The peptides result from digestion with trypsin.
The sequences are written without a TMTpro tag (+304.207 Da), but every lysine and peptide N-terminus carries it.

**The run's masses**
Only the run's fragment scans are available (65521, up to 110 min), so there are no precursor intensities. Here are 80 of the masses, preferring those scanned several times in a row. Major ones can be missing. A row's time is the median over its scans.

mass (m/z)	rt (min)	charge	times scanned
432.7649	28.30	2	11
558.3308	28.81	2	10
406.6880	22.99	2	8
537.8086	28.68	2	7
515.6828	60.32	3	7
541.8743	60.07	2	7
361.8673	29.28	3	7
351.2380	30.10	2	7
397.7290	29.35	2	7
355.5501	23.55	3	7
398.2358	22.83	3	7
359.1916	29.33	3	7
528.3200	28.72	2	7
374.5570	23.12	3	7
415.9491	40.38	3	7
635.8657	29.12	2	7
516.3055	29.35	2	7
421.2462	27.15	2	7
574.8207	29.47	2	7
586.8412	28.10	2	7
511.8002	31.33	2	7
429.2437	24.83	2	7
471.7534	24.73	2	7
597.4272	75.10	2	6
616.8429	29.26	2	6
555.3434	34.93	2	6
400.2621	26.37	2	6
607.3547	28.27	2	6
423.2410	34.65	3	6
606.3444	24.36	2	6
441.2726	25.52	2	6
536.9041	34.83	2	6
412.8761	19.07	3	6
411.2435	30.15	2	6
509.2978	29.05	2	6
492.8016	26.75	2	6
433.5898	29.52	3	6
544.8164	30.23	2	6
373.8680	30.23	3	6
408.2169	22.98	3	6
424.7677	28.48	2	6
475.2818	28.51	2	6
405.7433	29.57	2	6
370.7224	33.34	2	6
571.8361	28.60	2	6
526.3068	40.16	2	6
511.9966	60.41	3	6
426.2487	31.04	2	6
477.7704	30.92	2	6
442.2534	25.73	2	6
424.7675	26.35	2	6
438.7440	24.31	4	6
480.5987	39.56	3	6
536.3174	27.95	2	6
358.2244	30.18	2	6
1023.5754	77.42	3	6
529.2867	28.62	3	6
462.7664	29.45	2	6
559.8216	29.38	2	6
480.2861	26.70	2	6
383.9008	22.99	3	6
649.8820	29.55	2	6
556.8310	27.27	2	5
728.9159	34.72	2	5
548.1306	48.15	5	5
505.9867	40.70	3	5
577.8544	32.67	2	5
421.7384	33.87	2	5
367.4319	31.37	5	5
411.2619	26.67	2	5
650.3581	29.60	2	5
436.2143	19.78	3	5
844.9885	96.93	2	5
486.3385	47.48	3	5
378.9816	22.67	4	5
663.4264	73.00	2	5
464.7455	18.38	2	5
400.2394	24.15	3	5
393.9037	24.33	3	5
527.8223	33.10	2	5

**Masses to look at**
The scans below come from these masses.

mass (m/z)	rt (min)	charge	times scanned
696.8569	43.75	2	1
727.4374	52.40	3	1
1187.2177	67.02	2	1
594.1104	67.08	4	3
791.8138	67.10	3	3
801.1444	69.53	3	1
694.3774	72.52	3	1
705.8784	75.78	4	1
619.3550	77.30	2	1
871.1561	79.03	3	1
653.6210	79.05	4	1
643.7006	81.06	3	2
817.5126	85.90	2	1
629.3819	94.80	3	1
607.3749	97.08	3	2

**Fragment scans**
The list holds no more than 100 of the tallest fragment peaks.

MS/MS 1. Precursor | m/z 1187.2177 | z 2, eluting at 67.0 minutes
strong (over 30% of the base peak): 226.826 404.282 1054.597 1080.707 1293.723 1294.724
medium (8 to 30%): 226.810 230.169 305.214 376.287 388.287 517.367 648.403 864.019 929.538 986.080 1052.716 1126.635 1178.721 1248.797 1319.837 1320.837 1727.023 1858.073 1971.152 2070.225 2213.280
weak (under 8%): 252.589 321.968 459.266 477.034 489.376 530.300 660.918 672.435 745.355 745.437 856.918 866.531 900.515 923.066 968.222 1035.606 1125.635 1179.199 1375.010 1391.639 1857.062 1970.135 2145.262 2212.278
Shortlist:
#1 VIMKPAAPGTGVIAGGAVR (prob. 0.99)
Peak assignments: intact tag 305.21 | a1+ 376.29 | b1+ 404.28 | y5+ 459.27 | b2+ 517.37 | y6+ 530.30 | b3+ 648.40 | internal KPAA 672.44 | y10+ 900.52 | a4+ 1052.72 | y12+ 1054.60 | b4+ 1080.71 | y13+ 1125.64 | b6+ 1248.80 | y15+ 1293.72 | y15+ iso1 1294.72 | b7+ 1319.84 | y17+ 1857.06 | y17+ iso1 1858.07 | y18+ 1970.14

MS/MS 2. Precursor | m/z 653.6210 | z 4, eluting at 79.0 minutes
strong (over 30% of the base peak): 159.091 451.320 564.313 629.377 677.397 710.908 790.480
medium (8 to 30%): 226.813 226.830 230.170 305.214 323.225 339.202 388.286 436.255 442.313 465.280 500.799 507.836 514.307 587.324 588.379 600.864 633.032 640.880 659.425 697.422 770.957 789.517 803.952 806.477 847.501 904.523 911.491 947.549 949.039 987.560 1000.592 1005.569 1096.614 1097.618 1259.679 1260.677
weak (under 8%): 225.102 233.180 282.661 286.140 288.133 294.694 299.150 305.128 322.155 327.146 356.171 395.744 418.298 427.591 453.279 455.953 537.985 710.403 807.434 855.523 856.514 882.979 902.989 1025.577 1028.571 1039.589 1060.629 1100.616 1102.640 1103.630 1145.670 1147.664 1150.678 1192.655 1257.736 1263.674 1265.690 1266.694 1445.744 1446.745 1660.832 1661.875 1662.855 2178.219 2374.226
Shortlist:
#1 MQLIGGTWYGGEMKK (prob. 0.99)
Peak assignments: W immonium 159.09 | internal TW 288.13 | intact tag 305.21 | b1+ 436.26 | y2++ 442.31 | y1+ 451.32 | y3++ 507.84 | b2+ 564.31 | y5++ 600.86 | y6++ 629.38 | b3+ 677.40 | y7++ 710.91 | b4+ 790.48 | y8++ 803.95 | b5+ 847.50 | y10++ 882.98 | b6+ 904.52 | y11++ 911.49 | b7-H2O+ 987.56 | b7+ 1005.57 | y6+ 1257.74

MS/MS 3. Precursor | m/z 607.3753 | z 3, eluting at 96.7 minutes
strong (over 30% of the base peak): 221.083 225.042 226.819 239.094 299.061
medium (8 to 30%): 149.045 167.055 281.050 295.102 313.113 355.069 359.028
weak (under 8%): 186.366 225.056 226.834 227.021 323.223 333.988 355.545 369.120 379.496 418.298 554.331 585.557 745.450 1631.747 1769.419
Shortlist: no confident match

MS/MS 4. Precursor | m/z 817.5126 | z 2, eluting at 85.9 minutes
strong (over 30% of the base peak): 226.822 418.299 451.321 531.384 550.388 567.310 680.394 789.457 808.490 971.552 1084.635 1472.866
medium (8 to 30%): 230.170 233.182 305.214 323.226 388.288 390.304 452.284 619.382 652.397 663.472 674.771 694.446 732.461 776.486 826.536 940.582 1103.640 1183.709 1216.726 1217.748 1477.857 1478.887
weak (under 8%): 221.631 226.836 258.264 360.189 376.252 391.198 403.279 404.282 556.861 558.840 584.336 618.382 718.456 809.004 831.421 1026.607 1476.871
Shortlist:
#1 LLYNYLVK (prob. 0.99)
Peak assignments: intact tag 305.21 | a1+ 390.30 | internal LYN 391.20 | b1+ 418.30 | y1+ 451.32 | b2+ 531.38 | y2+ 550.39 | y3+ 663.47 | b3+ 694.45 | b4+ 808.49 | prec-NH3++ 809.00 | y4+ 826.54 | y5+ 940.58 | b5+ 971.55 | b6+ 1084.64 | y6+ 1103.64 | b7+ 1183.71 | y7+ 1216.73

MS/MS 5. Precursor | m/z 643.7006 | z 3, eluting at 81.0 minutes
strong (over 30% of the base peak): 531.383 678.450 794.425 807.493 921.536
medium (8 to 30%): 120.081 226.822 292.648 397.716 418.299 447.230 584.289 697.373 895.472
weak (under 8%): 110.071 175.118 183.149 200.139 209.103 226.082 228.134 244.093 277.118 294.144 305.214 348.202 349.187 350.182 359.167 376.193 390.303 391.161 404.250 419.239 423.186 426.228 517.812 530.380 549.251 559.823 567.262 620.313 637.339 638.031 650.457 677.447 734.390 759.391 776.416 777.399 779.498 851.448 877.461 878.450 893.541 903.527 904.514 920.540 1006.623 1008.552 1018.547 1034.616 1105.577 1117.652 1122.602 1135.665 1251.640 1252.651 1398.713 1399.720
Shortlist:
#1 ILFENLTPLHANSR (prob. 0.99)
Peak assignments: H immonium 110.07 | F immonium 120.08 | y1+ 175.12 | internal NL-CO 200.14 | internal HA 209.10 | internal EN-H2O 226.08 | internal NL 228.13 | internal EN 244.09 | internal FE 277.12 | y5++ 292.65 | intact tag 305.21 | internal PLH 348.20 | y6++ 349.19 | y3-NH3+ 359.17 | y3+ 376.19 | a1+ 390.30 | internal FEN 391.16 | y7++ 397.72 | b1+ 418.30 | internal PLHA 419.24 | y4+ 447.23 | b2+ 531.38 | y5-NH3+ 567.26 | y5+ 584.29 | internal PLHANS 620.31 | a3+ 650.46 | b3+ 678.45 | y6+ 697.37 | y7-H2O+ 776.42 | y7-NH3+ 777.40 | a4+ 779.50 | y7+ 794.43 | b4+ 807.49 | y8-H2O+ 877.46 | y8-NH3+ 878.45 | a5+ 893.54 | y8+ 895.47 | b5-H2O+ 903.53 | b5-NH3+ 904.51 | b5+ 921.54 | a6+ 1006.62 | y9+ 1008.55 | b6+ 1034.62 | y10-NH3+ 1105.58 | b7-H2O+ 1117.65 | y10+ 1122.60 | b7+ 1135.67 | y11+ 1251.64 | y11+ iso1 1252.65 | y12+ 1398.71 | y12+ iso1 1399.72

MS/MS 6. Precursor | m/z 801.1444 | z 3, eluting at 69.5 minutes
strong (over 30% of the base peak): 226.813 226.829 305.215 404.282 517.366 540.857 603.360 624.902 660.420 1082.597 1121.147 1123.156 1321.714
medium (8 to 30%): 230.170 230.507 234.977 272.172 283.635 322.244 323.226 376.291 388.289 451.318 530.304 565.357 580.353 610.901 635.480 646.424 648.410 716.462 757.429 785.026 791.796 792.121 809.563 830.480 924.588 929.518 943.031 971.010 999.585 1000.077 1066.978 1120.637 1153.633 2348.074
Shortlist:
#1 VIMKPAAPGT(+27.99)GVIAGGAVR (prob. 0.35)
Peak assignments: intact tag 305.22 | a1+ 376.29 | b1+ 404.28 | b2+ 517.37 | y6+ 530.30 | b4++ 540.86 | b6++ 624.90 | b3+ 648.41 | b7++ 660.42 | b11++ 830.48 | y17++ 943.03 | y18++ 999.59 | y12+ 1082.60 | y13+ 1153.63 | y15+ 1321.71

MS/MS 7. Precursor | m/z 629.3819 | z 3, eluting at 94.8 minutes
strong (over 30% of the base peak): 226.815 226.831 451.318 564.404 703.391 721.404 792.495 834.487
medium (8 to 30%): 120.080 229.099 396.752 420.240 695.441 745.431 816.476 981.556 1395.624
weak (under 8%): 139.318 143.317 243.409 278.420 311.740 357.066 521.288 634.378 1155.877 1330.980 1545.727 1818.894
Shortlist:
#1 DTLSLFLPMLK (prob. 0.99)
Peak assignments: F immonium 120.08 | internal PM 229.10 | y4++ 396.75 | b1+ 420.24 | y1+ 451.32 | b2+ 521.29 | y2+ 564.40 | b3+ 634.38 | y3+ 695.44 | b4-H2O+ 703.39 | b4+ 721.40 | y4+ 792.50 | b5-H2O+ 816.48 | b5+ 834.49 | b6+ 981.56

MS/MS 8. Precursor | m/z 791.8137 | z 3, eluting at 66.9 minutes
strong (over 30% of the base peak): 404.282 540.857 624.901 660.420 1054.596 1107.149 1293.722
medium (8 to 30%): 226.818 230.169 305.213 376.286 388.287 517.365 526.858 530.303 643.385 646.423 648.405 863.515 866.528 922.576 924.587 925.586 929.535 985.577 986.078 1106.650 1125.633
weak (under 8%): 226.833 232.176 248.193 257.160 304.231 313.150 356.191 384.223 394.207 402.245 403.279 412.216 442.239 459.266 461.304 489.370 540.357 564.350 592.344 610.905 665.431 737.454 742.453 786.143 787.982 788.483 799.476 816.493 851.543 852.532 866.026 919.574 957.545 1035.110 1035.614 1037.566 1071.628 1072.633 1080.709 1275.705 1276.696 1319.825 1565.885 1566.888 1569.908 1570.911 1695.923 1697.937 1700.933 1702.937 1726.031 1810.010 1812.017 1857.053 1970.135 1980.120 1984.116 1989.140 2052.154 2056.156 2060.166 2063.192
Same neutral mass as scan 1, at another charge and at about the same time. Shared peaks include scan 1's b7+, y5+, y6+, y12+, y13+, y15+, y17+ and y18+.
Shortlist:
#1 VIMKPAAPGTGVIAGGAVR (prob. 0.99)
Peak assignments: y2-NH3+ 257.16 | intact tag 305.21 | internal PGTG 313.15 | a1+ 376.29 | internal PAAPG 394.21 | y4+ 402.25 | b1+ 404.28 | internal PGTGV 412.22 | y5-NH3+ 442.24 | y5+ 459.27 | a2+ 489.37 | b2+ 517.37 | y6+ 530.30 | b4++ 540.86 | internal MK 564.35 | b6++ 624.90 | y7+ 643.39 | b3+ 648.41 | b7++ 660.42 | b9++ 737.45 | y8+ 742.45 | prec-NH3+++ 786.14 | b10++ 787.98 | b10++ iso1 788.48 | y9+ 799.48 | b11++ 816.49 | y16++ 863.52 | b12++ 866.03 | b12++ iso1 866.53 | y11+ 957.55 | y18++ 985.58 | y18++ iso1 986.08 | y12-NH3+ 1037.57 | y12+ 1054.60 | b4+ 1080.71 | y13+ 1125.63 | y15-H2O+ 1275.71 | y15-NH3+ 1276.70 | y15+ 1293.72 | b7+ 1319.83 | y16+ 1726.03 | y17+ 1857.05 | y18+ 1970.14

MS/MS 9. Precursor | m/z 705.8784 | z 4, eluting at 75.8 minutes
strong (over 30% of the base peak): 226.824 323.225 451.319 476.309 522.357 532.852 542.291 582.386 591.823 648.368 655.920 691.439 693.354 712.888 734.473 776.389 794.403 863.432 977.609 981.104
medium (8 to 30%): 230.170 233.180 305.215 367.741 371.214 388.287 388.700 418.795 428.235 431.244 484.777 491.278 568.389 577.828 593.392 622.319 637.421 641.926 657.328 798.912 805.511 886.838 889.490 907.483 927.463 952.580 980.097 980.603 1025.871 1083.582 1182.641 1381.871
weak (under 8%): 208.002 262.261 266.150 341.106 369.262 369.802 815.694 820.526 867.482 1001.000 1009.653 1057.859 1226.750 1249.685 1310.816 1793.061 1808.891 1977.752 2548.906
Shortlist:
#1 LGEHNIDVLEGN(+0.98)EQFINAAK (prob. 0.95)
Peak assignments: intact tag 305.22 | b4++ 371.21 | b5++ 428.24 | y1+ 451.32 | b6++ 484.78 | y2+ 522.36 | b7++ 542.29 | b8++ 591.82 | y3+ 593.39 | b9++ 648.37 | b10++ 712.89 | b12++ 798.91 | y5+ 820.53 | b13++ 863.43 | b14++ 927.46 | b15++ 1001.00 | b7+ 1083.58 | b8+ 1182.64

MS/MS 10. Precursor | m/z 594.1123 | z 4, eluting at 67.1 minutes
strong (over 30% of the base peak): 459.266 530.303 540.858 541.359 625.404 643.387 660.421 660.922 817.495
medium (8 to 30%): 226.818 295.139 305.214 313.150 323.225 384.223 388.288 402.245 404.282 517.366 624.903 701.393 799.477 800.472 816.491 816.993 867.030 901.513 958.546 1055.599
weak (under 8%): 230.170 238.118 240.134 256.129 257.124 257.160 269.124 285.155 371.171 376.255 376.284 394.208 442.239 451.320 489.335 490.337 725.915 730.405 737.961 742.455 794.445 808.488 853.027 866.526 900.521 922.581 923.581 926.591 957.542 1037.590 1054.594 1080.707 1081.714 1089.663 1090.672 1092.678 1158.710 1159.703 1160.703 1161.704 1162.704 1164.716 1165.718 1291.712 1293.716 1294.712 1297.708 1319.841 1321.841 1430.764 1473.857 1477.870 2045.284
The same neutral mass as scan 1, at another charge and at about the same time. Recurring here: scan 1's b2+, b4+, b7+, y5+, y6+, y10+, y12+ and y15+.
Shortlist:
#1 VIMKPAAPGTGVIAGGAVR (prob. 0.99)
Peak assignments: internal PGT-H2O 238.12 | internal PAA 240.13 | internal PGT 256.13 | internal AGGA 257.12 | y2-NH3+ 257.16 | internal GGAV 285.16 | intact tag 305.21 | internal PGTG 313.15 | a1+ 376.28 | internal PAAPG 394.21 | y4+ 402.25 | b1+ 404.28 | y5-NH3+ 442.24 | y5+ 459.27 | b2+ 517.37 | y6+ 530.30 | b4++ 540.86 | b4++ iso1 541.36 | b6++ 624.90 | y7+ 643.39 | b7++ 660.42 | y8+ 742.46 | y9+ 799.48 | b11++ 816.49 | y10+ 900.52 | y11+ 957.54 | y12+ 1054.59 | b4+ 1080.71 | b4+ iso1 1081.71 | y15+ 1293.72 | y15+ iso1 1294.71 | b7+ 1319.84

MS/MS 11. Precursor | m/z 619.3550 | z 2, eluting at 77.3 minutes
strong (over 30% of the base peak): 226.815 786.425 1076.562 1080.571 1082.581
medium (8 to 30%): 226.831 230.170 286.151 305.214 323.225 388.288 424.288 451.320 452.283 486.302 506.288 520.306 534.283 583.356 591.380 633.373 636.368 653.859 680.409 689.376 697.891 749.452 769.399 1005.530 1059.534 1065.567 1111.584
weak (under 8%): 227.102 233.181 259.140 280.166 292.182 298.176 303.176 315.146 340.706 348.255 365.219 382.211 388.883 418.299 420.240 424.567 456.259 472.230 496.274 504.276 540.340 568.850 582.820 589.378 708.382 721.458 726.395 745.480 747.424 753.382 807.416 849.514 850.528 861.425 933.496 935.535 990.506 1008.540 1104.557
Shortlist:
#1 FPSLWQR (prob. 0.95)
Peak assignments: internal PSL-H2O 280.17 | y2-NH3+ 286.15 | internal PSL 298.18 | y2+ 303.18 | intact tag 305.21 | a1+ 424.29 | b1+ 452.28 | y3-NH3+ 472.23 | b3+ 636.37 | y5+ 689.38 | a4+ 721.46 | b4+ 749.45 | y6-NH3+ 769.40 | y6+ 786.43 | b5+ 935.54

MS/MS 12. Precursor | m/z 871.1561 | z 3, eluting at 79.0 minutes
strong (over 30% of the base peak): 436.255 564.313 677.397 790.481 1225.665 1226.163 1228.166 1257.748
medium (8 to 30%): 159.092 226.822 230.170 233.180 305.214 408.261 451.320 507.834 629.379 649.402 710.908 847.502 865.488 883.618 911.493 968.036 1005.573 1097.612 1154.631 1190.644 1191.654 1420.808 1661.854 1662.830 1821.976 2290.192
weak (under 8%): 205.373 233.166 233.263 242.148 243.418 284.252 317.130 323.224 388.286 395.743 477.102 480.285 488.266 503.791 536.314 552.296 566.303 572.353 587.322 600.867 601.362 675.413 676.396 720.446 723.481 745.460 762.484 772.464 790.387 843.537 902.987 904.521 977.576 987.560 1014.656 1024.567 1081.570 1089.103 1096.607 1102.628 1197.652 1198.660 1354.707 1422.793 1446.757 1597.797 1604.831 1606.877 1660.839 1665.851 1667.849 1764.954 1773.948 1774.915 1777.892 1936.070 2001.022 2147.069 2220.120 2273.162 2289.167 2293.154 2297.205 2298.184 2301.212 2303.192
Same neutral mass as scan 2, in a different charge state and at about the same time. The peaks in common include scan 2's b7+, y1+, y3++, y5++, y6+, y6++, y7++ and y11++.
Shortlist:
#1 MQLIGGTWYGGEMKK (prob. 0.99)
Peak assignments: W immonium 159.09 | internal QL 242.15 | intact tag 305.21 | a1+ 408.26 | b1+ 436.26 | y1+ 451.32 | y3++ 507.83 | a2+ 536.31 | b2+ 564.31 | y4++ 572.35 | y5++ 600.87 | y6++ 629.38 | a3+ 649.40 | b3+ 677.40 | y7++ 710.91 | a4+ 762.48 | b4-H2O+ 772.46 | b4+ 790.48 | b5+ 847.50 | prec-NH3+++ 865.49 | y2+ 883.62 | y11-NH3++ 902.99 | b6+ 904.52 | y11++ 911.49 | y12++ 968.04 | a7+ 977.58 | b7-H2O+ 987.56 | b7+ 1005.57 | y3+ 1014.66 | y13++ 1024.57 | b8+ 1191.65 | y6+ 1257.75 | b9+ 1354.71 | y7+ 1420.81 | b12+ 1597.80 | y8+ 1606.88 | y10+ 1764.95 | y11+ 1821.98

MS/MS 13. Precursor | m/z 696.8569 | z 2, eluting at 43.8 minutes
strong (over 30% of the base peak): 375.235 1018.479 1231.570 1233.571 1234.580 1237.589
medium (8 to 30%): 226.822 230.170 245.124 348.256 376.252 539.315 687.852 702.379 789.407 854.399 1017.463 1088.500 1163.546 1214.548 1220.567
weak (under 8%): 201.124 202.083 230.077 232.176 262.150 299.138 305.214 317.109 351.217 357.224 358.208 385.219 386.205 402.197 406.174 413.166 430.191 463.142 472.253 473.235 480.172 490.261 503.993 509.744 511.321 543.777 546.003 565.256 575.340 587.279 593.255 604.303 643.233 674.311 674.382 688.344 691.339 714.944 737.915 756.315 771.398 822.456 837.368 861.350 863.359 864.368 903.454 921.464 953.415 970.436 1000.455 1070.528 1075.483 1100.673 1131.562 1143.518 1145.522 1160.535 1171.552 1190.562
Shortlist:
#1 AYYSNDISR (prob. 0.99)
Peak assignments: internal IS 201.12 | internal SN 202.08 | internal ND 230.08 | y2-NH3+ 245.12 | y2+ 262.15 | intact tag 305.21 | internal SND 317.11 | a1+ 348.26 | y3-H2O+ 357.22 | y3-NH3+ 358.21 | y3+ 375.24 | b1+ 376.25 | internal SNDI 430.19 | y4-H2O+ 472.25 | y4-NH3+ 473.24 | internal YSND 480.17 | y4+ 490.26 | a2+ 511.32 | b2+ 539.32 | y5-NH3+ 587.28 | y5+ 604.30 | y6-NH3+ 674.31 | a3+ 674.38 | prec-H2O++ 687.85 | prec-NH3++ 688.34 | y6+ 691.34 | b3+ 702.38 | b4-H2O+ 771.40 | b4+ 789.41 | y7-NH3+ 837.37 | y7+ 854.40 | b5+ 903.45 | y8+ 1017.46 | b6+ 1018.48 | b7+ 1131.56

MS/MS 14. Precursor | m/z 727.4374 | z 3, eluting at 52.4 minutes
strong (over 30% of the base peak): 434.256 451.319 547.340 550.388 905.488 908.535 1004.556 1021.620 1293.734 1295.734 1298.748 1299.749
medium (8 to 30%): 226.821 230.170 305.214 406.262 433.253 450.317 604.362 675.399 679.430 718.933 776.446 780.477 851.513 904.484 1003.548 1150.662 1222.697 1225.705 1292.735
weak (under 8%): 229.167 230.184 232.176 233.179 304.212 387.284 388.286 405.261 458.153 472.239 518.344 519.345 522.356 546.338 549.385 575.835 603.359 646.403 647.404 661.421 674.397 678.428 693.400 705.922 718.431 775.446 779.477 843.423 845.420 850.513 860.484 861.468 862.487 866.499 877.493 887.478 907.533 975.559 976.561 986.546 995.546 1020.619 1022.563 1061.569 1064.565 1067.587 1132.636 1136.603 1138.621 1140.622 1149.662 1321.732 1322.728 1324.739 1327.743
Shortlist: no confident match
Seems to contain ions of: ELGATEVK (2+), giving y1+ 451.32 | b2+ 547.34 | y2+ 550.39 | b3+ 604.36 | b4+ 675.40 | y3+ 679.43 | b5+ 776.45 | y4+ 780.48 | y5+ 851.51 | b6+ 905.49 | y6+ 908.54 | b7+ 1004.56 | y7+ 1021.62

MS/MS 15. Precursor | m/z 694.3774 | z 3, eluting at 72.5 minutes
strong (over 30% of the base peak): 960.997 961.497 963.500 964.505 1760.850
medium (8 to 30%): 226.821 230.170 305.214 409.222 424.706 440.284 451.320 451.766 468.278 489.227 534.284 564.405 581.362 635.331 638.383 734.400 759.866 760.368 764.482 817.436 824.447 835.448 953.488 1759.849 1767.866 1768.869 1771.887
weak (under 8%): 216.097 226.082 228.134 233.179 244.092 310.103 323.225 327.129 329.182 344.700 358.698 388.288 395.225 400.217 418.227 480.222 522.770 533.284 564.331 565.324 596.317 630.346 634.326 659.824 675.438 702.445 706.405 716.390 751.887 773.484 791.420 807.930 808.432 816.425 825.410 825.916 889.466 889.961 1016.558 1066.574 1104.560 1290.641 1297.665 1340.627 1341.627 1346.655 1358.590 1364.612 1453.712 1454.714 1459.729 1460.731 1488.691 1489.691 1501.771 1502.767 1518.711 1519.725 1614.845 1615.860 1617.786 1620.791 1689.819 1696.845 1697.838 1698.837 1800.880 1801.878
Shortlist: no peptide assigned

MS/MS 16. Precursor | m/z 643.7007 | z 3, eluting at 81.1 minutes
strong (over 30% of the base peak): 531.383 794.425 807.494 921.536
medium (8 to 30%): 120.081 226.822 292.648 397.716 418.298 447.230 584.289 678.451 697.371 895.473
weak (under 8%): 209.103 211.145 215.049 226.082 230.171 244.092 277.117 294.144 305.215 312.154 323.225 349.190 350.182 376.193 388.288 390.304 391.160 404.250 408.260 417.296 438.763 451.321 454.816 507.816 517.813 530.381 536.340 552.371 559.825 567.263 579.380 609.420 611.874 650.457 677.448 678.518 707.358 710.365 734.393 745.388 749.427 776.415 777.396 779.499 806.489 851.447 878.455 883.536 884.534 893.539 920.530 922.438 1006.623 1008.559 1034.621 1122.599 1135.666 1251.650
Same precursor as scan 5 and at about the same time. Shared peaks include scan 5's y6+, y6++, y7+, y7++, y8+, y9+, y10+ and y11+.
Shortlist:
#1 ILFENLTPLHANSR (prob. 0.99)
Peak assignments: F immonium 120.08 | internal HA 209.10 | internal PL 211.15 | internal EN-H2O 226.08 | internal EN 244.09 | internal FE 277.12 | y5++ 292.65 | intact tag 305.22 | y6++ 349.19 | y3+ 376.19 | a1+ 390.30 | internal FEN 391.16 | y7++ 397.72 | b1+ 418.30 | y4+ 447.23 | b2+ 531.38 | y5-NH3+ 567.26 | y5+ 584.29 | a3+ 650.46 | b3+ 678.45 | y6+ 697.37 | y7-H2O+ 776.42 | y7-NH3+ 777.40 | a4+ 779.50 | y7+ 794.43 | b4+ 807.49 | y8-NH3+ 878.46 | a5+ 893.54 | y8+ 895.47 | b5+ 921.54 | a6+ 1006.62 | y9+ 1008.56 | b6+ 1034.62 | y10+ 1122.60 | b7+ 1135.67 | y11+ 1251.65

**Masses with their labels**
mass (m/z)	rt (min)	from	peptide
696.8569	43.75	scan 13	AYYSNDISR
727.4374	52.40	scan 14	unlabelled
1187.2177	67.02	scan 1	VIMKPAAPGTGVIAGGAVR
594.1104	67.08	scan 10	VIMKPAAPGTGVIAGGAVR
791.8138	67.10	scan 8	VIMKPAAPGTGVIAGGAVR
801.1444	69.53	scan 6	VIMKPAAPGT(+27.99)GVIAGGAVR (only a guess)
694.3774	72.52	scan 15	unlabelled
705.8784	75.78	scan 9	LGEHNIDVLEGN(+0.98)EQFINAAK
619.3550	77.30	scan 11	FPSLWQR
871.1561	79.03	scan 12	MQLIGGTWYGGEMKK
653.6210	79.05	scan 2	MQLIGGTWYGGEMKK
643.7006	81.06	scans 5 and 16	ILFENLTPLHANSR
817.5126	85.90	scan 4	LLYNYLVK
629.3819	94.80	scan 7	DTLSLFLPMLK
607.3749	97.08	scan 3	unlabelled